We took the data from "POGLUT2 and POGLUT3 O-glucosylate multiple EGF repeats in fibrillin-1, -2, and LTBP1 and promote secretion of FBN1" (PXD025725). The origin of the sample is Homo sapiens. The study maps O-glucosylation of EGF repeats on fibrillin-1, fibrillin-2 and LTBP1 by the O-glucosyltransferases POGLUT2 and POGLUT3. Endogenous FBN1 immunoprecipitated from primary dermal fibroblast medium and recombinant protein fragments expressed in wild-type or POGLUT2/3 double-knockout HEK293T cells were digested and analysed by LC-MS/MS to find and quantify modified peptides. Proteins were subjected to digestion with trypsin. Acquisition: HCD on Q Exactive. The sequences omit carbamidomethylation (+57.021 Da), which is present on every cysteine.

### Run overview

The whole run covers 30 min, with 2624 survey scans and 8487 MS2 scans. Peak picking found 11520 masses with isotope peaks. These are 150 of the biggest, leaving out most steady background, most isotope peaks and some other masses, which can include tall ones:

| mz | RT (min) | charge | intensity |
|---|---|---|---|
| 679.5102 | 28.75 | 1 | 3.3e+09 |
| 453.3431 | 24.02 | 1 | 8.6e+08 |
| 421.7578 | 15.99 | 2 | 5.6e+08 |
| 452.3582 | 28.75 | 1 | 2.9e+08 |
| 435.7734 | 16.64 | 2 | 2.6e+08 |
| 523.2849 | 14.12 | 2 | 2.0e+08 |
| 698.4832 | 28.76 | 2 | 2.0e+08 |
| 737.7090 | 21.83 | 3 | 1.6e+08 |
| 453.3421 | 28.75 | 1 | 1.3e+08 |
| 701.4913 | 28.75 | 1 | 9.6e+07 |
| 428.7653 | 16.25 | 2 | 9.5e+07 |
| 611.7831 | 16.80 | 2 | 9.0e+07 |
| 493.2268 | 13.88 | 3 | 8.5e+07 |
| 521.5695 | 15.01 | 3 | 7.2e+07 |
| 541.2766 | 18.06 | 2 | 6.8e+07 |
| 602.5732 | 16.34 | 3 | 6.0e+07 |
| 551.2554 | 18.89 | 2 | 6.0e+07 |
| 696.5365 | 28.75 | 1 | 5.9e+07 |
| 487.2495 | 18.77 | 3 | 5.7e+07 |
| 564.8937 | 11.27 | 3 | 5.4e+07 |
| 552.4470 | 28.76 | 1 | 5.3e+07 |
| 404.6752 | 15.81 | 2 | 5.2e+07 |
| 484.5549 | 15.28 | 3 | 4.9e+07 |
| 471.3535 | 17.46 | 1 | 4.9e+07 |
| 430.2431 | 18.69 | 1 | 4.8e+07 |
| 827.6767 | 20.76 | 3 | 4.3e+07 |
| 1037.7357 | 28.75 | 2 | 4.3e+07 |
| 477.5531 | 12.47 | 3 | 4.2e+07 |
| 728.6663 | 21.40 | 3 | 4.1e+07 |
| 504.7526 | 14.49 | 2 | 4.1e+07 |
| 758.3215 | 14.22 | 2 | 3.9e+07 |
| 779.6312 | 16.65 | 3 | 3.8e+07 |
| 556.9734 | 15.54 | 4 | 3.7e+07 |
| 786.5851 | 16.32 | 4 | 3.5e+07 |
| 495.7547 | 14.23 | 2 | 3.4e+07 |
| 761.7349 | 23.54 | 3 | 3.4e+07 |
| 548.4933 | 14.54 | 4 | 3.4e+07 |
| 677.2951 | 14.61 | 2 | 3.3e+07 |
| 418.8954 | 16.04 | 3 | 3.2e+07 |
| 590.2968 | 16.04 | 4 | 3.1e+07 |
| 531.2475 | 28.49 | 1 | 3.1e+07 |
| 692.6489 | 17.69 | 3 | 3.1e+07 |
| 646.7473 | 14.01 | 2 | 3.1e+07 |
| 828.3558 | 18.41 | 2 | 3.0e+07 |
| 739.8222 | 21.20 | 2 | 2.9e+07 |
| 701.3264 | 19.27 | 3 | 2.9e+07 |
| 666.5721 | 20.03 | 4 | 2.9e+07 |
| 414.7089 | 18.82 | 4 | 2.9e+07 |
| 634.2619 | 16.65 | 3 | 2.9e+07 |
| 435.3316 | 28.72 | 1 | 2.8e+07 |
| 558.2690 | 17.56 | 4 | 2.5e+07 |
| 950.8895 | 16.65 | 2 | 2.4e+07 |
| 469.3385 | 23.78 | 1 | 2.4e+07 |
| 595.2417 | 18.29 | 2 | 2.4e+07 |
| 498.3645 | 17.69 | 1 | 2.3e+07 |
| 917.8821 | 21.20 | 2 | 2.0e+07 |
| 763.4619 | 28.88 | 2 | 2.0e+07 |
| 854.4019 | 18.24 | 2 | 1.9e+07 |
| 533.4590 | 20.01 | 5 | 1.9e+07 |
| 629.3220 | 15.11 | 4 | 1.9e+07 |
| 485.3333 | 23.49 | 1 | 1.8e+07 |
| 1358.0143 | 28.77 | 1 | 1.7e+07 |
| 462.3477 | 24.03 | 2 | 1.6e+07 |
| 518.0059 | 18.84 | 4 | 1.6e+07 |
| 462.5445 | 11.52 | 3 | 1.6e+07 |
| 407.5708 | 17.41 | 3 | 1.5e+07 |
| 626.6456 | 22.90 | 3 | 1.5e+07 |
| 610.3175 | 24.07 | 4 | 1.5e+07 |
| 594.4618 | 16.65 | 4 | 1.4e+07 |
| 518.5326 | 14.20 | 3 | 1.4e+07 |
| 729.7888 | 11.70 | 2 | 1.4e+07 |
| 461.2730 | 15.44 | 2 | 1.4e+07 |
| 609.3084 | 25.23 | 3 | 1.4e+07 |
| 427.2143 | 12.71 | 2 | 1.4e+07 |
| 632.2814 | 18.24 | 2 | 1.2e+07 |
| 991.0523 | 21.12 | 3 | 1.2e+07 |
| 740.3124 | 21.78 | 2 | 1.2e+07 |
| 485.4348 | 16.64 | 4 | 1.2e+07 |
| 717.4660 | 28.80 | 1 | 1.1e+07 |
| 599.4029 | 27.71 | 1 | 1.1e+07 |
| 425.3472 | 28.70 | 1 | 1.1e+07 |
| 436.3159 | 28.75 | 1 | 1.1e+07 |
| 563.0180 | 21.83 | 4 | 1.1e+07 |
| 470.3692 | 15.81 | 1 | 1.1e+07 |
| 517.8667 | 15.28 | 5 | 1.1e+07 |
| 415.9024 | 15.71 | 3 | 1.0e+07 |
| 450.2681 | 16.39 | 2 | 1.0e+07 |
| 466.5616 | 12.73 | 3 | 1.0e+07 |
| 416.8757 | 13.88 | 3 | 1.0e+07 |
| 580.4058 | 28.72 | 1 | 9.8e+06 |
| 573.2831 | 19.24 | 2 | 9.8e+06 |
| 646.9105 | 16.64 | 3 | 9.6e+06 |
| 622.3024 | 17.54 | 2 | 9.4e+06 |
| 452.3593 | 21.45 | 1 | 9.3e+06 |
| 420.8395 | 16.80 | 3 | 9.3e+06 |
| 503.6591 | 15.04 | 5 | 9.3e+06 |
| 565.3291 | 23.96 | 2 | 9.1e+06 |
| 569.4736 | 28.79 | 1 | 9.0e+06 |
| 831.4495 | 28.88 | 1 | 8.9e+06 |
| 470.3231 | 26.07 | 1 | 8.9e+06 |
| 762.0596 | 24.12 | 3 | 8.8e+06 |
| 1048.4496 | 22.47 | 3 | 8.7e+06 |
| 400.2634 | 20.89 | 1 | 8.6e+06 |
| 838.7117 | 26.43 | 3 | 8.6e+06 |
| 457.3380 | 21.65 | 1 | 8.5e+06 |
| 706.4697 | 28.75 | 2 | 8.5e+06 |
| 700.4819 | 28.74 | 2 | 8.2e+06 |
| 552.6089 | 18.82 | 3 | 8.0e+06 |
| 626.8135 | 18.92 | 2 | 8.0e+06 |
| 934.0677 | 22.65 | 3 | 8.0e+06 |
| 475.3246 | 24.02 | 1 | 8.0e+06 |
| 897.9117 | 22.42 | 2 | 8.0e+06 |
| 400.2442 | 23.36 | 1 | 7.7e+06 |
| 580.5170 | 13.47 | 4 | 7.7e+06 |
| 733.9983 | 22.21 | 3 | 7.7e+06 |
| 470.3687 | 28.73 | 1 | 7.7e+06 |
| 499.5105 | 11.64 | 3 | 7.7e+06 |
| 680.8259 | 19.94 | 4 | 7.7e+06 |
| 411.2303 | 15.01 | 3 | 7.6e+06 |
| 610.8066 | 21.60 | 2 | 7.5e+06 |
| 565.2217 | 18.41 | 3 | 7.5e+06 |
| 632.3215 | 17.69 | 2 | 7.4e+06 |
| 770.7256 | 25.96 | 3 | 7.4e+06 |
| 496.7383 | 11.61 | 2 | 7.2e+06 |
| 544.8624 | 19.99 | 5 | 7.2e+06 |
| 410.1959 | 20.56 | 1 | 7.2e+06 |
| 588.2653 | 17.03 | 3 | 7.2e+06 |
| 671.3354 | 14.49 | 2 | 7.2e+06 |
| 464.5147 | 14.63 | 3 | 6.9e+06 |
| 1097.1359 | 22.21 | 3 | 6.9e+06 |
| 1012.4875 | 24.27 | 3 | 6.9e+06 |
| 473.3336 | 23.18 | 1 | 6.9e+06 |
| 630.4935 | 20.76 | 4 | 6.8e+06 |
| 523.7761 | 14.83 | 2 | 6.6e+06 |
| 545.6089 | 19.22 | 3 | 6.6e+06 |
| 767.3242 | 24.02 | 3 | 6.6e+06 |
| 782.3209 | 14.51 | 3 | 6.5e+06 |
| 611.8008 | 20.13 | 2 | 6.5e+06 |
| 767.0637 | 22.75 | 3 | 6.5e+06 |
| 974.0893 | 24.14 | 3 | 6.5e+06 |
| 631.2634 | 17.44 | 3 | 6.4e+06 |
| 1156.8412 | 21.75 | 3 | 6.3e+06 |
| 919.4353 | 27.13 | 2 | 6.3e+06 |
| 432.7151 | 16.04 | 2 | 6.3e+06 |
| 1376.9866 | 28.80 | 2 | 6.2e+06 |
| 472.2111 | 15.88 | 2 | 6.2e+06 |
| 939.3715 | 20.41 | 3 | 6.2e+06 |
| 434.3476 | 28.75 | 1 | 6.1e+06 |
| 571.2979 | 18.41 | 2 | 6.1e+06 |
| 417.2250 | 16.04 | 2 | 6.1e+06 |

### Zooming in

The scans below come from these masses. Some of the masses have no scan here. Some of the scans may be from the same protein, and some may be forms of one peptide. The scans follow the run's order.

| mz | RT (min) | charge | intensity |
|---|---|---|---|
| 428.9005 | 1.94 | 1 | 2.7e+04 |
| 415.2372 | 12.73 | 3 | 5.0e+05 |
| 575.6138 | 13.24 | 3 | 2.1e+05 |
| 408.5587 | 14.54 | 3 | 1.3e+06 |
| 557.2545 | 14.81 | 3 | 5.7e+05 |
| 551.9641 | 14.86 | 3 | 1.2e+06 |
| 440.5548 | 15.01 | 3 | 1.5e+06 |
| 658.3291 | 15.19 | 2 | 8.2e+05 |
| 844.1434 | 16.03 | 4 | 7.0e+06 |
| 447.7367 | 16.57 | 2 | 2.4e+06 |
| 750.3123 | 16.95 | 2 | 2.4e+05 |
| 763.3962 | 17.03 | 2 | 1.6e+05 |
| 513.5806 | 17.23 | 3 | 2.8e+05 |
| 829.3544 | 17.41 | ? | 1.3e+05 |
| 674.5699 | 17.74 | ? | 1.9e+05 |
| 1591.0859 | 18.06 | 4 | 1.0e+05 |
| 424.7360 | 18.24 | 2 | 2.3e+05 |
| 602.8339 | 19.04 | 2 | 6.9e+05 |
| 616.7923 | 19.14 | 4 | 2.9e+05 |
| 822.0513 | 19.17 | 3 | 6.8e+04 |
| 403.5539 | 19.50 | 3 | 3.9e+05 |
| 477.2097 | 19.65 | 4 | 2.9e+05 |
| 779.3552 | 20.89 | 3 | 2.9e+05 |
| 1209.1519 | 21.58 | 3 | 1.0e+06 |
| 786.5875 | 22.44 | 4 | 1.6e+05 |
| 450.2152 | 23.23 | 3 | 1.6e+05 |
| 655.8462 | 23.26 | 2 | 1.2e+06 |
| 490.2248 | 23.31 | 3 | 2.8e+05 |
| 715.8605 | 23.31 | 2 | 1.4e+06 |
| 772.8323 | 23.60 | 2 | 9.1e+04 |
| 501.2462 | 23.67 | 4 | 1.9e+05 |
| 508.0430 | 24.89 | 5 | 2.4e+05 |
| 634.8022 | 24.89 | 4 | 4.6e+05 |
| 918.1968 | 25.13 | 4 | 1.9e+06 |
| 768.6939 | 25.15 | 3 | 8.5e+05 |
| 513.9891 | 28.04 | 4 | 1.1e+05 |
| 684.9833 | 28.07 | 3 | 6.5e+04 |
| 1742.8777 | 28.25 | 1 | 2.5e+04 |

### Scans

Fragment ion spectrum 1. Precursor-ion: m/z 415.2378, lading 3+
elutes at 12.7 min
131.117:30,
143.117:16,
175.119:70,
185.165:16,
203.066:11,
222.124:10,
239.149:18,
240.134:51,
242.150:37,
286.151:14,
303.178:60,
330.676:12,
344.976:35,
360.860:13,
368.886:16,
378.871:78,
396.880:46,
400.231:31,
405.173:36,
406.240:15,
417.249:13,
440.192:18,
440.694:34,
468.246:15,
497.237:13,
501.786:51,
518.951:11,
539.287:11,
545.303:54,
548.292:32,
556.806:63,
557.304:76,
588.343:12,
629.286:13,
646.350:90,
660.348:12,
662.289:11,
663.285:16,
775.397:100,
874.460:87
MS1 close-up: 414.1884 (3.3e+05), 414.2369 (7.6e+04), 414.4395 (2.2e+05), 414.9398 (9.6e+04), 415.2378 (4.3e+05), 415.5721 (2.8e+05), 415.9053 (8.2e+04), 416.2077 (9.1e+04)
Ions assigned:
- 175.119: y1
- 303.178: y2
- 545.303: y4
- 646.350: y5
- 775.397: y6
- 874.460: y7
- 501.786: y8^2
- 242.150: b2
- 286.151: y2-NH3
- 556.806: y9-H2O^2
- 557.304: y9-NH3^2
ID: LQKVETEIQR
Probability correct: 0.99
Source protein: Angiomotin (AMOT, Q4VCS5)

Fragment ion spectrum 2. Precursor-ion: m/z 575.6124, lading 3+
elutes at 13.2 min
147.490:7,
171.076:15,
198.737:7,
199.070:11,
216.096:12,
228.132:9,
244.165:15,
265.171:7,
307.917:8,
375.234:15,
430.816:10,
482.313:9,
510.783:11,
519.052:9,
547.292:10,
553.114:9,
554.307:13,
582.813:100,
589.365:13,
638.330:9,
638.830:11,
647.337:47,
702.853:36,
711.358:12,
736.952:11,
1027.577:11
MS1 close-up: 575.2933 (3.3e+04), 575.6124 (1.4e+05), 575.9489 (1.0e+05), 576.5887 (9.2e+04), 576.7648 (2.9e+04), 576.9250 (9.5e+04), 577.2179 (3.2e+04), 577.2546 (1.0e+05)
Ions assigned:
- 375.234: y3
- 589.365: y5
- 510.783: y9^2
- 554.307: y10^2
- 582.813: y11^2
- 647.337: y12^2
- 711.358: y13^2
- 638.330: y12-H2O^2
- 638.830: y12-NH3^2
- 702.853: y13-NH3^2
- 199.070: b2-H2O
- 216.096: internal-SQ
ID: ESSQEGSTSDKTILSR
Probability correct: 0.90
Source protein: Semaphorin-3D (SEMA3D, O95025)

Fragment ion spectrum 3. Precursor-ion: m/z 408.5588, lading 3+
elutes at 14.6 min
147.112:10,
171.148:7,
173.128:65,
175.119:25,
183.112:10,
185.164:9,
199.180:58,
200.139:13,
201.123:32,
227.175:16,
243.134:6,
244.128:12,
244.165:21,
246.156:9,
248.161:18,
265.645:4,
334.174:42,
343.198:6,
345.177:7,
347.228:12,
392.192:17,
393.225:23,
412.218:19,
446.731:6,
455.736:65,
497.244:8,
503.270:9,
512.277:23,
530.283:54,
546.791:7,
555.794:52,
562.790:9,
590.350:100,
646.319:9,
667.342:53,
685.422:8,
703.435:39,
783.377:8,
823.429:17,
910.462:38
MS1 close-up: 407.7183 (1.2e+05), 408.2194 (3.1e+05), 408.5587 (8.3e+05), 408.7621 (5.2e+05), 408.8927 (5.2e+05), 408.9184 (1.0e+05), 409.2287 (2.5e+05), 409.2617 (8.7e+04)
Ions assigned:
- 175.119: y1
- 246.156: y2
- 393.225: y3
- 530.283: y4
- 265.645: y4^2
- 667.342: y5
- 334.174: y5^2
- 823.429: y7
- 412.218: y7^2
- 910.462: y8
- 455.736: y8^2
- 512.277: y9^2
- 555.794: y10^2
- 201.123: b2
- 446.731: y8-H2O^2
- 503.270: y9-H2O^2
- 546.791: y10-H2O^2
- 183.112: b2-H2O
- 173.128: a2
- 244.128: internal-SGV
- 345.177: internal-SLSG
ID: ISLSGVHHFAR
Probability correct: 0.99
Source protein: Calsyntenin-1 (CLSTN1, O94985)

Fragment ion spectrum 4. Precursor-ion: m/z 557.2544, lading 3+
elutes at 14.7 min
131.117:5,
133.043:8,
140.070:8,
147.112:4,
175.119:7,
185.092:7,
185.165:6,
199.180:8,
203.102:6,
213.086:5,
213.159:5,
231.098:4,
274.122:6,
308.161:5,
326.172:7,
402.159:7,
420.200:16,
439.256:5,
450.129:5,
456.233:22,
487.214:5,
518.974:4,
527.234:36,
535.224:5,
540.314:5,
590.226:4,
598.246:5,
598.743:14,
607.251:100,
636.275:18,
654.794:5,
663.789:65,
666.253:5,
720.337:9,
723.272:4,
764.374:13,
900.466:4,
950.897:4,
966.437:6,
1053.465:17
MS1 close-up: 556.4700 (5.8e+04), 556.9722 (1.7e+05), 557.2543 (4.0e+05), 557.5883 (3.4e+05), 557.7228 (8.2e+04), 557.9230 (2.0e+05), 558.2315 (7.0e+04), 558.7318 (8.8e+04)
Ions assigned:
- 175.119: y1
- 420.200: y3
- 535.224: y4
- 636.275: y5
- 764.374: y6
- 966.437: y8
- 1053.465: y9
- 527.234: y9^2
- 607.251: y10^2
- 663.789: y11^2
- 720.337: y12^2
- 231.098: b2
- 598.246: y10-H2O^2
- 598.743: y10-NH3^2
- 654.794: y11-H2O^2
- 213.086: b2-H2O
- 326.172: b3-H2O
- 439.256: b4-H2O
- 203.102: a2
- 274.122: internal-LC
- 450.129: internal-CSSD
- 133.043: imm C(cam)
ID: ETILCSSDKTDMNR
Probability correct: 0.99
Source protein: Calsyntenin-1 (CLSTN1, O94985)

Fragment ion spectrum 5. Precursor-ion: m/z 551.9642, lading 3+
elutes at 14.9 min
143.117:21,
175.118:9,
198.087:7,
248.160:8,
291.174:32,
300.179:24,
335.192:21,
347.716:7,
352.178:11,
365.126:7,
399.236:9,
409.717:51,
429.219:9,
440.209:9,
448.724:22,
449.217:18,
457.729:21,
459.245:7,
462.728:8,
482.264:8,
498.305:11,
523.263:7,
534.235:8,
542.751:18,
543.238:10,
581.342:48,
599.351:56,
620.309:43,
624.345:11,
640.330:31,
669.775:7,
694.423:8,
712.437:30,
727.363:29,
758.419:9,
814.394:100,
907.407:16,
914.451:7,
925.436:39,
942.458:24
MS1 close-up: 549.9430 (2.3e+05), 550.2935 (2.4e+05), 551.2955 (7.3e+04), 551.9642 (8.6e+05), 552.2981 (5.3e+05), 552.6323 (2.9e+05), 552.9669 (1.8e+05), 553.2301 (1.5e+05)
Ions assigned:
- 248.160: y2
- 335.192: y3
- 482.264: y4
- 640.330: y6
- 727.363: y7
- 814.394: y8
- 942.458: y9
- 399.236: b4
- 498.305: b5
- 599.351: b6
- 300.179: b6^2
- 712.437: b7
- 925.436: y9-NH3
- 462.728: y9-H2O^2
- 581.342: b6-H2O
- 291.174: b6-H2O^2
- 694.423: b7-H2O
- 347.716: b7-H2O^2
ID: KAAQVTIQSSGTFSTK
Probability correct: 0.99
Source protein: Alpha-2-macroglobulin (A2M, Q7SIH1, Bos taurus), a common contaminant

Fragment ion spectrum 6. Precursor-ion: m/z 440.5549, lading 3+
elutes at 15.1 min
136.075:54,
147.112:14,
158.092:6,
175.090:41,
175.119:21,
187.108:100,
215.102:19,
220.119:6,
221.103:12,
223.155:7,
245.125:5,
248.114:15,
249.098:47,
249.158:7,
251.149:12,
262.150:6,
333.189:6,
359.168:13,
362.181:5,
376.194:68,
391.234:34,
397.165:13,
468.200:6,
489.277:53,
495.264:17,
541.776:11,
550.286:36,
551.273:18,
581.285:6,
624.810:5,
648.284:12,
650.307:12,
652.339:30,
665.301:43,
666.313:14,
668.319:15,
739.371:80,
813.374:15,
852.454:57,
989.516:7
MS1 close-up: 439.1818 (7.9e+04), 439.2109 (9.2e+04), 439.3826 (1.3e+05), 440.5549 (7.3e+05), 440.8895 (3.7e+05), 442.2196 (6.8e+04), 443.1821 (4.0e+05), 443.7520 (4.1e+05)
Ions assigned:
- 175.119: y1
- 262.150: y2
- 376.194: y3
- 489.277: y4
- 652.339: y5
- 739.371: y6
- 852.454: y7
- 989.516: y8
- 495.264: y8^2
- 624.810: y10^2
- 468.200: b4
- 581.285: b5
- 668.319: b6
- 158.092: y1-NH3
- 245.125: y2-NH3
- 359.168: y3-NH3
- 550.286: y9-H2O^2
- 650.307: b6-H2O
- 813.374: b7-H2O
- 175.090: a2
- 223.155: internal-HI-CO
- 251.149: internal-HI
- 397.165: internal-MQH
- 136.075: imm Y
ID: AMQHISYLNSR
Probability correct: 0.99
Source protein: Calsyntenin-1 (CLSTN1, O94985)

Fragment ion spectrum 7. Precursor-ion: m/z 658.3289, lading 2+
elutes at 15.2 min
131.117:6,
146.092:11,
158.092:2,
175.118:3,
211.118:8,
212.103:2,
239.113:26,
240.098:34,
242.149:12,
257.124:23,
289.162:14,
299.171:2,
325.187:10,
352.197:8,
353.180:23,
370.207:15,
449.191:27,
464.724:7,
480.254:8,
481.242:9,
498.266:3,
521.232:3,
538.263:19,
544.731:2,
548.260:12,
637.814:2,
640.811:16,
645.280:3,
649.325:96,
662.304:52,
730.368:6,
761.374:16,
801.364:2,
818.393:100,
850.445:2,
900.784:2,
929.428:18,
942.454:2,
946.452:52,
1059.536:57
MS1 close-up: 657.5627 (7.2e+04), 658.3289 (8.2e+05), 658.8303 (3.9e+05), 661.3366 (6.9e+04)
Ions assigned:
- 175.118: y1
- 289.162: y3
- 449.191: y4
- 548.260: y5
- 662.304: y6
- 761.374: y7
- 818.393: y8
- 946.452: y9
- 1059.536: y10
- 257.124: b2
- 370.207: b3
- 498.266: b4
- 158.092: y1-NH3
- 645.280: y6-NH3
- 801.364: y8-NH3
- 929.428: y9-NH3
- 239.113: b2-H2O
- 240.098: b2-NH3
- 352.197: b3-H2O
- 353.180: b3-NH3
- 480.254: b4-H2O
- 481.242: b4-NH3
- 538.263: b5-NH3
- 850.445: b8-NH3
- 649.325: prec-H2O^2
- 242.149: internal-QL
- 299.171: internal-LQG
ID: QQLQGVNVCGGR
Probability correct: 0.99
Source protein: Latent-transforming growth factor beta-binding protein 1 (LTBP1, Q14766)

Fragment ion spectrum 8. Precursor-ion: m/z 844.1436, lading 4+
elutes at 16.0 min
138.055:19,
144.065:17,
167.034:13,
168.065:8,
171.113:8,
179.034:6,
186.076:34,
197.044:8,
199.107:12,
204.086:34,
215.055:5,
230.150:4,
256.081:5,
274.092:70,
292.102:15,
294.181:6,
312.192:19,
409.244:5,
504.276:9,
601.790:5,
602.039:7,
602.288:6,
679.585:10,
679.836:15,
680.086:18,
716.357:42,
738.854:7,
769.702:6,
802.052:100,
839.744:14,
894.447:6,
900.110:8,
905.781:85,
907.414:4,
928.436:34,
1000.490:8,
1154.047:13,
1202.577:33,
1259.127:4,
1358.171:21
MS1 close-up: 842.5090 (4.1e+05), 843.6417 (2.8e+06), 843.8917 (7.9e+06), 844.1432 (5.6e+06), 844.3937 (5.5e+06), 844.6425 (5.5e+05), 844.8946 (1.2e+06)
Ions assigned: none
ID: unidentified

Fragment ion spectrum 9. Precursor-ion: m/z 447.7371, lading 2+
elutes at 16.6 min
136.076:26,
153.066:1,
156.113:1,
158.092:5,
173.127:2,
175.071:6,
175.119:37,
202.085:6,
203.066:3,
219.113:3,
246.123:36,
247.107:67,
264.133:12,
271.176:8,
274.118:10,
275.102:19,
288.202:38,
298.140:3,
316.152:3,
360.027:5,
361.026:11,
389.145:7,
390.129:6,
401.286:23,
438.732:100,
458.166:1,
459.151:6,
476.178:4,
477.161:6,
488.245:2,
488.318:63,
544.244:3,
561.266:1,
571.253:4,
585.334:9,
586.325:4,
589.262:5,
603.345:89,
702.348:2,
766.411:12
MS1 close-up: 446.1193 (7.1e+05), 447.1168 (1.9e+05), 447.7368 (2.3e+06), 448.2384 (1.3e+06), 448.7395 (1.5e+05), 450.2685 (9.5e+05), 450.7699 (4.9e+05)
Ions assigned:
- 175.119: y1
- 288.202: y2
- 401.286: y3
- 488.318: y4
- 603.345: y5
- 766.411: y6
- 158.092: y1-NH3
- 271.176: y2-NH3
- 585.334: y5-H2O
- 586.325: y5-NH3
- 274.118: b2-H2O
- 275.102: b2-NH3
- 389.145: b3-H2O
- 390.129: b3-NH3
- 476.178: b4-H2O
- 477.161: b4-NH3
- 589.262: b5-H2O
- 702.348: b6-H2O
- 264.133: a2
- 438.732: prec-H2O^2
- 175.071: internal-DS-CO
- 203.066: internal-DS
- 298.140: internal-DSI-H2O
- 316.152: internal-DSI
- 136.076: imm Y
ID: QYDSILR
Probability correct: 0.99
Source protein: Calsyntenin-1 (CLSTN1, O94985) (or a close relative)

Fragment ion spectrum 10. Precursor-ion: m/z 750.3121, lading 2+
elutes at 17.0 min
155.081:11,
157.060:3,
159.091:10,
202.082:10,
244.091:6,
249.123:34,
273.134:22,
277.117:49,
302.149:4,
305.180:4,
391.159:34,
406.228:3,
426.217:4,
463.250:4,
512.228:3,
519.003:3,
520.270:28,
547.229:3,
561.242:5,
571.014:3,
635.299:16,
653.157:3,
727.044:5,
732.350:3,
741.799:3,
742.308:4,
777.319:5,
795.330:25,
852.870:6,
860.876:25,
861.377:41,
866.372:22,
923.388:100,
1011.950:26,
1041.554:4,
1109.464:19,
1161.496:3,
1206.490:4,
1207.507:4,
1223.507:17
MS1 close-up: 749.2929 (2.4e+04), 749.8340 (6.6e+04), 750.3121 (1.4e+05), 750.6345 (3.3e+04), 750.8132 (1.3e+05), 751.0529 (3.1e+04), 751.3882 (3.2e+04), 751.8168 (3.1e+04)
Ions assigned:
- 305.180: y3
- 406.228: y4
- 463.250: y5
- 520.270: y6
- 635.299: y7
- 795.330: y8
- 866.372: y9
- 923.388: y10
- 1109.464: y11
- 1223.507: y12
- 277.117: b2
- 391.159: b3
- 777.319: y8-H2O
- 1206.490: y12-NH3
- 249.123: a2
- 741.799: prec-NH3^2
- 244.091: internal-EN
- 159.091: imm W
ID: FENWGACDGGTGTK
Probability correct: 0.99
Source protein: Midkine (MDK, P21741)

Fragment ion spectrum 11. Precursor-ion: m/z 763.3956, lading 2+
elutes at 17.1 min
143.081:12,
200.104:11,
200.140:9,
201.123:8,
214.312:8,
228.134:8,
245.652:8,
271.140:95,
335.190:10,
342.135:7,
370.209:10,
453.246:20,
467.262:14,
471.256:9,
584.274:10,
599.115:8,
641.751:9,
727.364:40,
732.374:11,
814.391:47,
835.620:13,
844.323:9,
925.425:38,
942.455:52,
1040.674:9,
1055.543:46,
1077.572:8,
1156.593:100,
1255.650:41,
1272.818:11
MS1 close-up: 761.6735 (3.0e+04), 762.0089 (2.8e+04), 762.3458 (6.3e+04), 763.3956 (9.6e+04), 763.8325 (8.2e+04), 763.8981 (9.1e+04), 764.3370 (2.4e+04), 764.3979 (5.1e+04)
Against scan 5, the neutral mass is about 128.09 Da lighter. Recurring here: scan 5's y3, y7, y8 and y9. Shifted by that mass: scan 5's b4 to 271.140 (b3 here), b5 to 370.209 (b4 here), b6 to 471.256 (b5 here).
Ions assigned:
- 335.190: y3
- 727.364: y7
- 814.391: y8
- 942.455: y9
- 1055.543: y10
- 1156.593: y11
- 1255.650: y12
- 143.081: b2
- 271.140: b3
- 370.209: b4
- 471.256: b5
- 925.425: y9-NH3
- 453.246: b5-H2O
- 200.104: internal-AQ
- 200.140: internal-QV-CO
- 201.123: internal-VT
- 228.134: internal-QV
ID: AAQVTIQSSGTFSTK
Probability correct: 0.99
Source protein: Alpha-2-macroglobulin (A2M, Q7SIH1, Bos taurus), a common contaminant

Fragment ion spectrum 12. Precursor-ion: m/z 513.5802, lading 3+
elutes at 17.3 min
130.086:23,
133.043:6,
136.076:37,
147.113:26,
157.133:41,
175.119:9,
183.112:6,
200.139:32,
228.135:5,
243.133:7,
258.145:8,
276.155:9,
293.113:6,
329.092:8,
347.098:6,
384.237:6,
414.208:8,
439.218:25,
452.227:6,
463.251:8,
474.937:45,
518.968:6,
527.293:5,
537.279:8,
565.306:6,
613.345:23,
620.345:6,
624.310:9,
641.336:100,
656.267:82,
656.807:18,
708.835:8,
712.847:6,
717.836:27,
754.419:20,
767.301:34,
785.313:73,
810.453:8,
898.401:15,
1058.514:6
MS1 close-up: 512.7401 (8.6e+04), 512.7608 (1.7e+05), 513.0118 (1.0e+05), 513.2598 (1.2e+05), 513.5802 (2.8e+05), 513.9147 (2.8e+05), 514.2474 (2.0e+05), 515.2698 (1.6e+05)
Ions assigned:
- 147.113: y1
- 276.155: y2
- 439.218: y3
- 656.267: y5
- 785.313: y6
- 898.401: y7
- 712.847: y11^2
- 228.135: b2
- 384.237: b3
- 641.336: b5
- 754.419: b6
- 130.086: y1-NH3
- 258.145: y2-H2O
- 767.301: y6-H2O
- 624.310: b5-NH3
- 200.139: a2
- 613.345: a5
- 243.133: internal-EL
- 293.113: internal-YE
- 414.208: internal-RQE
- 527.293: internal-LRQE
- 133.043: imm C(cam)
- 136.076: imm Y
ID: NLRQELEGCYEK
Probability correct: 0.99
Source protein: Angiomotin (AMOT, Q4VCS5)

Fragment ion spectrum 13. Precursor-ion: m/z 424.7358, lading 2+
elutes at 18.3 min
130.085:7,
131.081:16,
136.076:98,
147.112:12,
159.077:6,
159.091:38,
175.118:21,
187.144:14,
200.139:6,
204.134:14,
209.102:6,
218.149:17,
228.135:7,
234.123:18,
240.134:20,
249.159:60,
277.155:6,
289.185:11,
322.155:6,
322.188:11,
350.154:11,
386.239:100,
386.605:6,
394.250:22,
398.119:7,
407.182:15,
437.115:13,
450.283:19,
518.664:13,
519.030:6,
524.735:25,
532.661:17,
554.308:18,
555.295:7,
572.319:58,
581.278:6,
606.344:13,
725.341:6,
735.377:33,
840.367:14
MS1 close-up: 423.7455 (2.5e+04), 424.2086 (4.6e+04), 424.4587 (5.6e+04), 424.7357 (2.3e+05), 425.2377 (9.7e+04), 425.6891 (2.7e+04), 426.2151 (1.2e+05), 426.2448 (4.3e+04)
Ions assigned:
- 147.112: y1
- 218.149: y2
- 289.185: y3
- 386.239: y4
- 572.319: y5
- 735.377: y6
- 277.155: b2
- 130.085: y1-NH3
- 200.139: y2-H2O
- 555.295: y5-NH3
- 249.159: a2
- 240.134: internal-PAA
- 136.076: imm Y
- 159.091: imm W
ID: IYWPAAK
Probability correct: 0.99
Source protein: Semaphorin-3D (SEMA3D, O95025)

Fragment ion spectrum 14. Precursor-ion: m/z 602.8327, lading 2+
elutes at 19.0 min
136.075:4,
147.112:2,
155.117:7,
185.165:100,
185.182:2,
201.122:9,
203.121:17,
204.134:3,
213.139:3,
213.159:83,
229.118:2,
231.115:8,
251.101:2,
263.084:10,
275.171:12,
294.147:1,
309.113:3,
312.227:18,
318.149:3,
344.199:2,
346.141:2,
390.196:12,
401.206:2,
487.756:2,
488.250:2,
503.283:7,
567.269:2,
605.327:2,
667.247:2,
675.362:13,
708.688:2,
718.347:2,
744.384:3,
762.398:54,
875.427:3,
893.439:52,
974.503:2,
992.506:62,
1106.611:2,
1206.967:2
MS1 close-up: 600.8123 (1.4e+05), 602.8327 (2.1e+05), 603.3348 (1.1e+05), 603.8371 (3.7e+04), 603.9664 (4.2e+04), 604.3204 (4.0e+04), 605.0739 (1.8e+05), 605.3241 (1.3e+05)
Ions assigned:
- 147.112: y1
- 204.134: y2
- 275.171: y3
- 390.196: y4
- 503.283: y5
- 675.362: y7
- 762.398: y8
- 893.439: y9
- 992.506: y10
- 213.159: b2
- 312.227: b3
- 744.384: y8-H2O
- 875.427: y9-H2O
- 974.503: y10-H2O
- 487.756: y10-H2O^2
- 185.165: a2
- 201.122: internal-LD-CO
- 203.121: internal-VM-CO
- 229.118: internal-LD
- 231.115: internal-VM
- 318.149: internal-VMS
- 344.199: internal-IVM
ID: VIVMSATLDAGK
Probability correct: 0.99
Source protein: ATP-dependent RNA helicase DHX15 (DHX15, O43143)

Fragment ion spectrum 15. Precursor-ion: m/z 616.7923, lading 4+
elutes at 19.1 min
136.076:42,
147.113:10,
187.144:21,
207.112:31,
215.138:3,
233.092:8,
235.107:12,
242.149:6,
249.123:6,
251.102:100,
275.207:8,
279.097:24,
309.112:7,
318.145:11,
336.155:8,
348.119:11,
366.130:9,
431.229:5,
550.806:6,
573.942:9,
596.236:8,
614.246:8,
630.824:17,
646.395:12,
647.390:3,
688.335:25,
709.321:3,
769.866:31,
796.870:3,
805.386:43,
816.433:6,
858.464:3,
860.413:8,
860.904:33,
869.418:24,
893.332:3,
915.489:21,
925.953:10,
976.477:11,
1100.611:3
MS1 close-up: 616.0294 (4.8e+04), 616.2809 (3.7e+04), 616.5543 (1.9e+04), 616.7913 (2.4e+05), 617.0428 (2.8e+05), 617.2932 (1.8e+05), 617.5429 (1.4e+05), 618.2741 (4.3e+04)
Ions assigned:
- 147.113: y1
- 275.207: y2
- 646.395: y6
- 858.464: y8
- 915.489: y9
- 1100.611: y11
- 550.806: y11^2
- 630.824: y12^2
- 688.335: y13^2
- 769.866: y14^2
- 805.386: y15^2
- 869.418: y16^2
- 925.953: y17^2
- 976.477: y18^2
- 279.097: b2
- 366.130: b3
- 614.246: b5
- 796.870: y15-NH3^2
- 860.413: y16-H2O^2
- 860.904: y16-NH3^2
- 348.119: b3-H2O
- 596.236: b5-H2O
- 709.321: b6-H2O
- 251.102: a2
- 187.144: internal-TI-CO
- 207.112: internal-SF-CO
- 215.138: internal-TI
- 235.107: internal-SF
- 242.149: internal-IQ
- 249.123: internal-FT
- 318.145: internal-SFT-H2O
- 336.155: internal-SFT
- 136.076: imm Y
ID: DYSFTIQAYDCGKGPDGTNVKK
Probability correct: 0.99
Source protein: Calsyntenin-1 (CLSTN1, O94985)

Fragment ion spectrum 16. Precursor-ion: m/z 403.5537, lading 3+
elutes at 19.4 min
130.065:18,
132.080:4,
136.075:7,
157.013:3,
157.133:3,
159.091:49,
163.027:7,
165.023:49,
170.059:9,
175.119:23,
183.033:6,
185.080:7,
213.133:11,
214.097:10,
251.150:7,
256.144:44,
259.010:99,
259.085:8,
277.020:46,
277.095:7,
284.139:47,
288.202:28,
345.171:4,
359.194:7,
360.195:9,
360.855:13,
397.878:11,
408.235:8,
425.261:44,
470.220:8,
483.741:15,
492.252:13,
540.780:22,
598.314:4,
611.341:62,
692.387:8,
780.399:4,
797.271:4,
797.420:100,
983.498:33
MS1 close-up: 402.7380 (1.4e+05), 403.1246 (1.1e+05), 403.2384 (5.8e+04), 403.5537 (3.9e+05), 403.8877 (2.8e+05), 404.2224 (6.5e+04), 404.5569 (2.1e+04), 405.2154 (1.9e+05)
Ions assigned:
- 175.119: y1
- 288.202: y2
- 425.261: y3
- 213.133: y3^2
- 611.341: y4
- 797.420: y5
- 983.498: y6
- 492.252: y6^2
- 540.780: y7^2
- 360.855: y7^3
- 598.314: b4
- 408.235: y3-NH3
- 780.399: y5-NH3
- 483.741: y6-NH3^2
- 397.878: prec-NH3^3
- 251.150: internal-HL
- 256.144: internal-PW-CO
- 284.139: internal-PW
- 470.220: internal-PWW
- 159.091: imm W
ID: KPWWWHLR
Probability correct: 0.99
Source protein: Cystathionine beta-synthase (CBS, P35520)

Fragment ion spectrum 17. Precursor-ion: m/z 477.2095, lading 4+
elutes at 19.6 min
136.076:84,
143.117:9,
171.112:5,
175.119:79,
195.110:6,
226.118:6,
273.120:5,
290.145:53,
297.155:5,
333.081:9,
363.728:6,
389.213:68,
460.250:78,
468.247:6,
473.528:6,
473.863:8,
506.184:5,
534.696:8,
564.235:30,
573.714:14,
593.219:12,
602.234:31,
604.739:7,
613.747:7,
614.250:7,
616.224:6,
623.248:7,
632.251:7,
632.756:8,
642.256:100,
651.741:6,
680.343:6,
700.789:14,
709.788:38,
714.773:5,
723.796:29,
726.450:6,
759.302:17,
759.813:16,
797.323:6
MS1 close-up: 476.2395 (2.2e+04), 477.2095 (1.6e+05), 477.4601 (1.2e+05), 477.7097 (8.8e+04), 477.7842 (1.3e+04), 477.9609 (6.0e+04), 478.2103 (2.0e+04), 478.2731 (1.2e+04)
Ions assigned:
- 175.119: y1
- 290.145: y2
- 389.213: y3
- 195.110: y3^2
- 460.250: y4
- 632.251: y11^2
- 797.323: y15^2
- 613.747: b12^2
- 642.256: b13^2
- 759.302: b15^2
- 273.120: y2-NH3
- 573.714: y10-H2O^2
- 623.248: y11-H2O^2
- 604.739: b12-H2O^2
- 143.117: internal-AV-CO
- 171.112: internal-AV
- 226.118: internal-PGA
- 297.155: internal-PGAA
- 136.076: imm Y
- 614.250: b12^2 isotope
- 632.756: y11^2 isotope
ID: SKPGAAMVEMADGYAVDR plus a calcium ion in place of two protons (+37.947 Da), site not determined
Probability correct: 0.40
Runners-up: other [0.60]
Source protein: Heterogeneous nuclear ribonucleoprotein L (HNRNPL, P14866), if the peptide is right

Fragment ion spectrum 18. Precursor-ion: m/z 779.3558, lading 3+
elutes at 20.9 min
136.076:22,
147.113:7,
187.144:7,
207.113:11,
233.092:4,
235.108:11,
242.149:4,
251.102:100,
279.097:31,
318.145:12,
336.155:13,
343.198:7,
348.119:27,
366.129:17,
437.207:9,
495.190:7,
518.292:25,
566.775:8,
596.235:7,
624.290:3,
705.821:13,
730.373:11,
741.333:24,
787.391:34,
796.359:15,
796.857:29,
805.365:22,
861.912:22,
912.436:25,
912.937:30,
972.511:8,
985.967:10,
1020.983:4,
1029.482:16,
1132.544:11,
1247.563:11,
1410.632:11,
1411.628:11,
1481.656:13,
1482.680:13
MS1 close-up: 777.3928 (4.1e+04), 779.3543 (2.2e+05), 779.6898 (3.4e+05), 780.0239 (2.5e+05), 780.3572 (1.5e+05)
Compared with scan 15, the neutral mass is about 128.09 Da lighter. Shared peaks include scan 15's b2, b3 and y1. Shifted by that mass, divided by the ion's charge: scan 15's y6 to 518.292 (y5 here), y8 to 730.373 (y7 here), y9 to 787.391 (y8 here), y11 to 972.511 (y10 here), y12^2 to 566.775 (y11^2 here).
Ions assigned:
- 147.113: y1
- 518.292: y5
- 730.373: y7
- 787.391: y8
- 972.511: y10
- 1132.544: y11
- 566.775: y11^2
- 1247.563: y12
- 624.290: y12^2
- 1410.632: y13
- 705.821: y13^2
- 1481.656: y14
- 741.333: y14^2
- 805.365: y15^2
- 861.912: y16^2
- 912.436: y17^2
- 985.967: y18^2
- 1029.482: y19^2
- 279.097: b2
- 366.129: b3
- 343.198: y3-NH3
- 796.359: y15-H2O^2
- 796.857: y15-NH3^2
- 1020.983: y19-NH3^2
- 348.119: b3-H2O
- 495.190: b4-H2O
- 596.235: b5-H2O
- 251.102: a2
- 207.113: internal-SF-CO
- 235.108: internal-SF
- 242.149: internal-IQ
- 318.145: internal-SFT-H2O
- 336.155: internal-SFT
- 136.076: imm Y
- 912.937: y17^2 isotope
- 1411.628: y13 isotope
ID: DYSFTIQAYDCGKGPDGTNVK
Probability correct: 0.99
Source protein: Calsyntenin-1 (CLSTN1, O94985)

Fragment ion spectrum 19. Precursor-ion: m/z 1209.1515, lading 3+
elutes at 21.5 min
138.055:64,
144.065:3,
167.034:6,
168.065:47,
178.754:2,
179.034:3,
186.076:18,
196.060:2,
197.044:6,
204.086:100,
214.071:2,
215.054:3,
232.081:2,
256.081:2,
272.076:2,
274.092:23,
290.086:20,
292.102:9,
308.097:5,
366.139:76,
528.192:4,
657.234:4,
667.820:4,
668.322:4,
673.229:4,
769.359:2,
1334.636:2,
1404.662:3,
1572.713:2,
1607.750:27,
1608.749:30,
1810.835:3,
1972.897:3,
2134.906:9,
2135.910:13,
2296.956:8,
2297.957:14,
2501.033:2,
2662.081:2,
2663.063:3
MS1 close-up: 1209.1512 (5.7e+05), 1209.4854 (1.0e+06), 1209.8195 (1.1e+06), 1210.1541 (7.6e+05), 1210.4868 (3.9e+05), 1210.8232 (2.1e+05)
Ions assigned: none
ID: no reliable match

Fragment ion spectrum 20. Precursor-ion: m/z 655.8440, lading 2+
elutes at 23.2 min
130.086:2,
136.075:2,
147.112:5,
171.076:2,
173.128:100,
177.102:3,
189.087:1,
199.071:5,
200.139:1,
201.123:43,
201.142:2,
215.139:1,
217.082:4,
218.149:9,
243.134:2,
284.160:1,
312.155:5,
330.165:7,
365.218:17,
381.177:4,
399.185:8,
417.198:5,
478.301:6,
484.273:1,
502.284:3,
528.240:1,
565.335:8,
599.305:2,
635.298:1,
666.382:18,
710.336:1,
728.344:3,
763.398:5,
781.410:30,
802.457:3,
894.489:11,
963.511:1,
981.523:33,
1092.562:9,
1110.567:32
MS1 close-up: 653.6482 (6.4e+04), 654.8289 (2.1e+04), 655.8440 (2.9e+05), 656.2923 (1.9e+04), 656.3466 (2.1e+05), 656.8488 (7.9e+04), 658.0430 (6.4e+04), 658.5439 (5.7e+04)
Ions assigned:
- 147.112: y1
- 218.149: y2
- 365.218: y3
- 478.301: y4
- 565.335: y5
- 666.382: y6
- 781.410: y7
- 894.489: y8
- 981.523: y9
- 1110.567: y10
- 201.123: b2
- 330.165: b3
- 417.198: b4
- 130.086: y1-NH3
- 200.139: y2-H2O
- 763.398: y7-H2O
- 963.511: y9-H2O
- 1092.562: y10-H2O
- 312.155: b3-H2O
- 399.185: b4-H2O
- 728.344: b7-H2O
- 173.128: a2
- 171.076: internal-TS-H2O
- 189.087: internal-TS
- 199.071: internal-ES-H2O
- 215.139: internal-LE-CO
- 217.082: internal-ES
- 243.134: internal-LE
ID: SLESLDTSLFAK
Probability correct: 0.99
Source protein: Splicing factor 3A subunit 3 (SF3A3, Q12874)

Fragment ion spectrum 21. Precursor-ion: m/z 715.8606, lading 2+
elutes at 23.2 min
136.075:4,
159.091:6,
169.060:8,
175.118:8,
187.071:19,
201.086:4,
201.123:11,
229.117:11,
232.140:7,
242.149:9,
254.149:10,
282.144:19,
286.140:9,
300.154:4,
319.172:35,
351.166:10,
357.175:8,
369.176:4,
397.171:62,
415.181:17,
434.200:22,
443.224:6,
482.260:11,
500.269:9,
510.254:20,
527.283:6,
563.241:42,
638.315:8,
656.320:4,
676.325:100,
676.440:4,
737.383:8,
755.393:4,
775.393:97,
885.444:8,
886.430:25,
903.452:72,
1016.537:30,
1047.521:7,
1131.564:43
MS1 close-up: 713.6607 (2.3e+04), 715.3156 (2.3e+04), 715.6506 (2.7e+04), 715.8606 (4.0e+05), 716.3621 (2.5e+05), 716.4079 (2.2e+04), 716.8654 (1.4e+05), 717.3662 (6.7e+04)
Ions assigned:
- 175.118: y1
- 232.140: y2
- 319.172: y3
- 434.200: y4
- 563.241: y5
- 676.325: y6
- 775.393: y7
- 903.452: y8
- 1016.537: y9
- 1131.564: y10
- 187.071: b2
- 300.154: b3
- 415.181: b4
- 656.320: b6
- 755.393: b7
- 885.444: y8-H2O
- 886.430: y8-NH3
- 443.224: y8-H2O^2
- 169.060: b2-H2O
- 282.144: b3-H2O
- 397.171: b4-H2O
- 510.254: b5-H2O
- 638.315: b6-H2O
- 737.383: b7-H2O
- 201.123: internal-LD-CO
- 229.117: internal-LD
- 242.149: internal-LQ
- 286.140: internal-GLD
- 357.175: internal-DLQ
ID: EGLDLQVLEDSGR
Probability correct: 0.99
Source protein: Calsyntenin-1 (CLSTN1, O94985)

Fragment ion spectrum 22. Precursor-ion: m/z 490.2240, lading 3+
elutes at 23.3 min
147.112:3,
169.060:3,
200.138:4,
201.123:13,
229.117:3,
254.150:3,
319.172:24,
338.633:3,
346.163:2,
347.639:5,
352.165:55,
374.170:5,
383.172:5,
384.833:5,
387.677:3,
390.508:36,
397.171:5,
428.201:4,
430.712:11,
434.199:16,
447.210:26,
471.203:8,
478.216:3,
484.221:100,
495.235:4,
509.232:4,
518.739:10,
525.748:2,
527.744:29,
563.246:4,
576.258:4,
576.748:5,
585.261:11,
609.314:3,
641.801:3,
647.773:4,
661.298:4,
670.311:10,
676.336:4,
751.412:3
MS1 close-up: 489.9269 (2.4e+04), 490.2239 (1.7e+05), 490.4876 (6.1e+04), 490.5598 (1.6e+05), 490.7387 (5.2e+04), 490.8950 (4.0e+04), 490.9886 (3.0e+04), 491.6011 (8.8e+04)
Ions assigned: none
ID: none found

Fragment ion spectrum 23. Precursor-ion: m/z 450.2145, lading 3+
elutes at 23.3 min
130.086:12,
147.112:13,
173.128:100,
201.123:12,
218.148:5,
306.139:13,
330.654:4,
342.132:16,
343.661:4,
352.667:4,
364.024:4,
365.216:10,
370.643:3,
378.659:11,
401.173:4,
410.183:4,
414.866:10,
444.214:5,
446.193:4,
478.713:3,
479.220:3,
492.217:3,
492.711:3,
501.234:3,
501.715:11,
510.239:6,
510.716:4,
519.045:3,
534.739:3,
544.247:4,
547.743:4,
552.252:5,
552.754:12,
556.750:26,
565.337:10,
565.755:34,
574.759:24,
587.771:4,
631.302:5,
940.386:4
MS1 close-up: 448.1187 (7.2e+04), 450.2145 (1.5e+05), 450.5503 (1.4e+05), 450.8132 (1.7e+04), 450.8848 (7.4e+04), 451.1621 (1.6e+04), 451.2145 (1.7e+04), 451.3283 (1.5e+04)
Against scan 20, the neutral mass is about 37.95 Da heavier. The peaks in common include that scan's b2, y1, y2, y3 and y5.
Ions assigned:
- 147.112: y1
- 218.148: y2
- 365.216: y3
- 565.337: y5
- 410.183: y7^2
- 510.239: y9^2
- 574.759: y10^2
- 631.302: y11^2
- 201.123: b2
- 130.086: y1-NH3
- 401.173: y7-H2O^2
- 501.234: y9-H2O^2
- 565.755: y10-H2O^2
- 173.128: a2
- 444.214: prec-H2O^3
ID: SLESLDTSLFAK, carrying a calcium ion in place of two protons (+37.947 Da) at an undetermined site
Probability correct: 0.90
Source protein: Splicing factor 3A subunit 3 (SF3A3, Q12874)

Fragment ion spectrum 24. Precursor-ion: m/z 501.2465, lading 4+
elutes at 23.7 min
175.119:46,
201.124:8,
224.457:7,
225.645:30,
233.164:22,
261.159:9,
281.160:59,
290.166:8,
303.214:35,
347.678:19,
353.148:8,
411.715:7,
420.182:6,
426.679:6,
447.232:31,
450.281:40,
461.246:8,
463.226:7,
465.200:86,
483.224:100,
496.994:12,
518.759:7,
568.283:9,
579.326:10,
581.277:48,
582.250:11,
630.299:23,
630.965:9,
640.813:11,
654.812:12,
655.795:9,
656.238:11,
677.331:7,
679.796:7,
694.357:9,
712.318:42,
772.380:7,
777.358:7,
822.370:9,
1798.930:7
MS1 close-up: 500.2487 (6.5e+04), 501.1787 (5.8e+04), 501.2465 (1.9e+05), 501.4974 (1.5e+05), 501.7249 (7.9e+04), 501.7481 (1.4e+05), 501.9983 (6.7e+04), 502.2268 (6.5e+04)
Ions assigned:
- 175.119: y1
- 303.214: y2
- 450.281: y3
- 225.645: y3^2
- 579.326: y4
- 290.166: y4^2
- 694.357: y5
- 347.678: y5^2
- 679.796: y11^2
- 581.277: y15^3
- 630.299: y16^3
- 261.159: b2
- 281.160: y4-H2O^2
- 677.331: y5-NH3
- 233.164: a2
- 496.994: prec-NH3^4
ID: LFVGNLPADITEDEFKR and a potassium ion in place of a proton (+37.956 Da), position not fixed by the fragments
Probability correct: 0.90
Source protein: Splicing factor, proline- and glutamine-rich (SFPQ, P23246)

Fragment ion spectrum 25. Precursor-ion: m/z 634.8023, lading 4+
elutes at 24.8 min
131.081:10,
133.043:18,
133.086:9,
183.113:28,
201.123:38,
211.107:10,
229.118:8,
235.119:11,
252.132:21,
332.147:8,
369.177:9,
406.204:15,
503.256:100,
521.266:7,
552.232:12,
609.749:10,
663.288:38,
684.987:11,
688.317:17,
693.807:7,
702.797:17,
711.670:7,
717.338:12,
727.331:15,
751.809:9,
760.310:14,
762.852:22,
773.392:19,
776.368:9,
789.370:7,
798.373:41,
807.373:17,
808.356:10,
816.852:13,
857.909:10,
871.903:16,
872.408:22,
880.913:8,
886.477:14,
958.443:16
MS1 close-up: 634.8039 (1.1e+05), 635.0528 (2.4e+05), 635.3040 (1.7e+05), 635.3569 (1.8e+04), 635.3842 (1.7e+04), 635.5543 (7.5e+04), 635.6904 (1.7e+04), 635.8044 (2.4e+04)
Ions assigned:
- 406.204: y4
- 503.256: y5
- 252.132: y5^2
- 663.288: y6
- 332.147: y6^2
- 776.368: y7
- 609.749: y11^2
- 702.797: y13^2
- 760.310: y14^2
- 816.852: y15^2
- 958.443: y18^2
- 684.987: y19^3
- 717.338: y20^3
- 229.118: b2
- 807.373: b16^2
- 880.913: b17^2
- 211.107: b2-H2O
- 369.177: b4-H2O
- 773.392: b8-H2O
- 886.477: b9-H2O
- 727.331: b14-H2O^2
- 762.852: b15-H2O^2
- 798.373: b16-H2O^2
- 871.903: b17-H2O^2
- 201.123: a2
- 235.119: internal-PH
- 133.043: imm C(cam)
- 872.408: b17-H2O^2 isotope
ID: EVGTPHGIILDSVDAAFICPGSSR, carrying a calcium ion in place of two protons (+37.947 Da) at an undetermined site
Probability correct: 0.90
Source protein: Hemopexin (HPX, P02790)

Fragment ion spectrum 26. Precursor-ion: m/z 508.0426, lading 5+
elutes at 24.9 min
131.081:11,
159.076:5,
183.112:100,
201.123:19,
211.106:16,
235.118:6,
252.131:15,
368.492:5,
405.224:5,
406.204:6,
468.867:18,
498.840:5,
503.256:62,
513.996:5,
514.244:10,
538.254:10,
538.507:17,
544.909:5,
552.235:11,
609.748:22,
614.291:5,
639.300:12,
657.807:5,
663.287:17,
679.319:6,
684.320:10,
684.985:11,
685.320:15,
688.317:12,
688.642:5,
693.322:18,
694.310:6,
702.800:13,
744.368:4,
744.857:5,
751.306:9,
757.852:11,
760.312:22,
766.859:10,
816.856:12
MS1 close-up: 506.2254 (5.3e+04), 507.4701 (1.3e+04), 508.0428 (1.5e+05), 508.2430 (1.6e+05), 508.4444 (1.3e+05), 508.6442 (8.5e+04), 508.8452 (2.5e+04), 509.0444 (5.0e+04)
Ions assigned:
- 406.204: y4
- 503.256: y5
- 252.131: y5^2
- 663.287: y6
- 609.748: y11^2
- 702.800: y13^2
- 760.312: y14^2
- 816.856: y15^2
- 684.985: y19^3
- 751.306: y14-H2O^2
- 211.106: b2-H2O
- 201.123: a2
- 405.224: internal-PHGI
- 685.320: y19^3 isotope
ID: EVGTPHGIILDSVDAAFICPGSSR plus a calcium ion in place of two protons (+37.947 Da), site not determined
Probability correct: 0.40
Runners-up: other [0.60]
Source protein: Hemopexin (HPX, P02790), if the peptide is right

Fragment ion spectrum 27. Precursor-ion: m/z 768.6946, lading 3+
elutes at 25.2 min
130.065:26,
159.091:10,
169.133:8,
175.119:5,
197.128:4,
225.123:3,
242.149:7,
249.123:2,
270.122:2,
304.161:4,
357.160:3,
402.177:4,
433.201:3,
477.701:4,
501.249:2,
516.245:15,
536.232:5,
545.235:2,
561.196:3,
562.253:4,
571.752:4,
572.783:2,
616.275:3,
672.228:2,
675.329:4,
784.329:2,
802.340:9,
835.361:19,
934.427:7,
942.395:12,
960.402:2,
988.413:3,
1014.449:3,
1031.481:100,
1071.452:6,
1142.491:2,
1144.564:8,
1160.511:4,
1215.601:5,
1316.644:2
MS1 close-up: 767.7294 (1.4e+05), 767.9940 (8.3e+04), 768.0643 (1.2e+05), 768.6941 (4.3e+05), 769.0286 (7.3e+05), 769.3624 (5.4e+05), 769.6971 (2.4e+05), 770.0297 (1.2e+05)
Ions assigned: none
ID: unassigned

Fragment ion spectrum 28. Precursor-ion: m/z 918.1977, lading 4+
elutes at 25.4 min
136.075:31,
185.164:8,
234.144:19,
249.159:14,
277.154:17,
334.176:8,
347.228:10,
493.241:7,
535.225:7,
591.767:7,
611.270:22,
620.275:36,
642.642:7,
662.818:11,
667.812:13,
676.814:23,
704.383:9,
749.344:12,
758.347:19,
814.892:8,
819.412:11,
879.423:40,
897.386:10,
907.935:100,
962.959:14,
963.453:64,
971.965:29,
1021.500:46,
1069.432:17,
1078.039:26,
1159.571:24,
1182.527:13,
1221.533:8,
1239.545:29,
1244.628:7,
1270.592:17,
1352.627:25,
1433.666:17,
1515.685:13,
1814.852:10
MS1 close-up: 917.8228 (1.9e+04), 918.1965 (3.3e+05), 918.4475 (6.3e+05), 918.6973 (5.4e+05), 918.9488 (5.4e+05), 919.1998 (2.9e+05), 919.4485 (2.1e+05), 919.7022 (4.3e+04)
Ions assigned: none
ID: unassigned

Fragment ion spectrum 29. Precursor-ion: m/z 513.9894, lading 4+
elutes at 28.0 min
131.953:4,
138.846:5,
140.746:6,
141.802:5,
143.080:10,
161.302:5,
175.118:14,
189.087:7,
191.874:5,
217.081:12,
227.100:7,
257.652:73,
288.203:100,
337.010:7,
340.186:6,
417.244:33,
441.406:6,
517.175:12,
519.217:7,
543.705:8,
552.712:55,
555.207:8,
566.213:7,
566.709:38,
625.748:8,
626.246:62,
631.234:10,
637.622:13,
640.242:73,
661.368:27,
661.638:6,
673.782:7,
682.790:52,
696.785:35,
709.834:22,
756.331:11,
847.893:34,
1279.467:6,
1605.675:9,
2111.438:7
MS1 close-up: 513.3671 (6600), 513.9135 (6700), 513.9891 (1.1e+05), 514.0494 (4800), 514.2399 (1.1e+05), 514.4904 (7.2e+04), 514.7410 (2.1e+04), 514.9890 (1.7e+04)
Ions assigned:
- 175.118: y1
- 288.203: y2
- 417.244: y3
- 257.652: y4^2
- 661.368: y5
- 709.834: y12^2
- 847.893: y14^2
- 143.080: b2
- 1279.467: b12
- 340.186: internal-PEL
ID: AASEFESSEGVFLFPELR and a potassium ion in place of a proton (+37.956 Da), position not fixed by the fragments
Probability correct: 0.90
Source protein: Calsyntenin-1 (CLSTN1, O94985)

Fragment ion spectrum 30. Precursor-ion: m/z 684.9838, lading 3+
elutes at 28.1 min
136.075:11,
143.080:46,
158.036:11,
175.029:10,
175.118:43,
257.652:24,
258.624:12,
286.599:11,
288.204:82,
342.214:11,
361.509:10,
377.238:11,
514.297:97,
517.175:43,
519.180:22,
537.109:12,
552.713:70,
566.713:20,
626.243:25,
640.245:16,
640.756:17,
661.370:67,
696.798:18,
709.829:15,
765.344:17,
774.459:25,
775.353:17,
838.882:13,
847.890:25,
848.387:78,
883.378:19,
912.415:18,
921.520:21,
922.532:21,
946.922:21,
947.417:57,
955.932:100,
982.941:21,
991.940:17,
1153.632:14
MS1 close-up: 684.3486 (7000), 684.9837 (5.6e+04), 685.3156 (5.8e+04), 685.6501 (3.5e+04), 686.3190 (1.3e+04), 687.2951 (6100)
Same neutral mass as scan 29, in a different charge state and at about the same time. Recurring here: scan 29's b2, y1, y2, y4^2, y5, y12^2 and y14^2.
Ions assigned:
- 175.118: y1
- 288.204: y2
- 514.297: y4
- 257.652: y4^2
- 661.370: y5
- 774.459: y6
- 921.520: y7
- 709.829: y12^2
- 847.890: y14^2
- 912.415: y15^2
- 955.932: y16^2
- 143.080: b2
- 765.344: y13-H2O^2
- 838.882: y14-H2O^2
- 946.922: y16-H2O^2
- 947.417: y16-NH3^2
- 982.941: y17-NH3^2
ID: AASEFESSEGVFLFPELR, carrying a potassium ion in place of a proton (+37.956 Da) at an undetermined site
Probability correct: 0.90
Source protein: Calsyntenin-1 (CLSTN1, O94985)

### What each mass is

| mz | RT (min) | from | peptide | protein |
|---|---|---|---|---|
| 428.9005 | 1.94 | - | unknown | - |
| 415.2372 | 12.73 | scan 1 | LQKVETEIQR | AMOT |
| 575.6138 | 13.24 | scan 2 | ESSQEGSTSDKTILSR | SEMA3D |
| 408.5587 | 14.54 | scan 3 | ISLSGVHHFAR | CLSTN1 |
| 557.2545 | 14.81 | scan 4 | ETILCSSDKTDMNR | CLSTN1 |
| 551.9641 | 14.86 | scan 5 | KAAQVTIQSSGTFSTK | A2M of Bos taurus, a contaminant |
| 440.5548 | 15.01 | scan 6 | AMQHISYLNSR | CLSTN1 |
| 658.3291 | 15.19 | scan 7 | QQLQGVNVCGGR | LTBP1 |
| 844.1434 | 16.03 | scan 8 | unknown | - |
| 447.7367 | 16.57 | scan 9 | QYDSILR | CLSTN1 (or a close relative) |
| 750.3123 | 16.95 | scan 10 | FENWGACDGGTGTK | MDK |
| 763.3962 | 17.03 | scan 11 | AAQVTIQSSGTFSTK | A2M of Bos taurus, a contaminant |
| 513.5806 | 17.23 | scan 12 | NLRQELEGCYEK | AMOT |
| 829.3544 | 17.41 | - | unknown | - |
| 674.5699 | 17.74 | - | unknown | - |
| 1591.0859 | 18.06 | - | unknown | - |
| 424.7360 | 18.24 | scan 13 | IYWPAAK | SEMA3D |
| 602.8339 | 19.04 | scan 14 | VIVMSATLDAGK | DHX15 |
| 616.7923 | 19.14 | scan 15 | DYSFTIQAYDCGKGPDGTNVKK | CLSTN1 |
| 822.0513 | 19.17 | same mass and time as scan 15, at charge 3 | DYSFTIQAYDCGKGPDGTNVKK | CLSTN1 |
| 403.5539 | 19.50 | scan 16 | KPWWWHLR | CBS |
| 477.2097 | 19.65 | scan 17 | SKPGAAMVEMADGYAVDR and a calcium ion in place of two protons (+37.947 Da), position not fixed by the fragments (only a guess) | HNRNPL, if the peptide is right |
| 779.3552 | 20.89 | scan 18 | DYSFTIQAYDCGKGPDGTNVK | CLSTN1 |
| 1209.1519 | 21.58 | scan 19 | unknown | - |
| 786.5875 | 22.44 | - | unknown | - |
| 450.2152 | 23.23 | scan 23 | SLESLDTSLFAK and a calcium ion in place of two protons (+37.947 Da), position not fixed by the fragments | SF3A3 |
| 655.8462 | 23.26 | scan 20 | SLESLDTSLFAK | SF3A3 |
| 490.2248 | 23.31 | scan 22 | unknown | - |
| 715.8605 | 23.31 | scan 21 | EGLDLQVLEDSGR | CLSTN1 |
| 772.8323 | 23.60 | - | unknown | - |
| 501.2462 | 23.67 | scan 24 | LFVGNLPADITEDEFKR with a potassium ion in place of a proton (+37.956 Da) (unlocalised) | SFPQ |
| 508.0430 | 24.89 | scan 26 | EVGTPHGIILDSVDAAFICPGSSR with a calcium ion in place of two protons (+37.947 Da); the site is not settled (only a guess) | HPX, if the peptide is right |
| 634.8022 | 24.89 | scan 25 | EVGTPHGIILDSVDAAFICPGSSR + a calcium ion in place of two protons (+37.947 Da) (site open) | HPX |
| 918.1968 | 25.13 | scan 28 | unknown | - |
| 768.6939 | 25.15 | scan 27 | unknown | - |
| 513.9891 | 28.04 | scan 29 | AASEFESSEGVFLFPELR + a potassium ion in place of a proton (+37.956 Da) (site open) | CLSTN1 |
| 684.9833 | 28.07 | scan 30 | AASEFESSEGVFLFPELR plus a potassium ion in place of a proton (+37.956 Da), site not determined | CLSTN1 |
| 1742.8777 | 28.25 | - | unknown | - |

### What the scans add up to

- Scans 1 and 12: 2 peptides of Angiomotin (AMOT, Q4VCS5). These scans cover residues 447-458 and 462-471 of its 1084 residues.
- Scans 2 and 13: 2 peptides of Semaphorin-3D (SEMA3D, O95025). These scans cover residues 105-111 and 266-281 of its 777 residues.
- Scans 3, 4, 6, 9, 15, 18, 21, 29 and 30: 8 peptides of Calsyntenin-1 (CLSTN1, O94985). These scans cover residues 123-144, 178-184, 402-415, 563-575, 601-611 and 655-683 of its 981 residues. 1 of the peptides could also come from a close relative.
- Scans 5 and 11: 2 peptides of Alpha-2-macroglobulin (A2M, Q7SIH1, Bos taurus), a common contaminant. These scans cover residues 1311-1326 of its 1510 residues.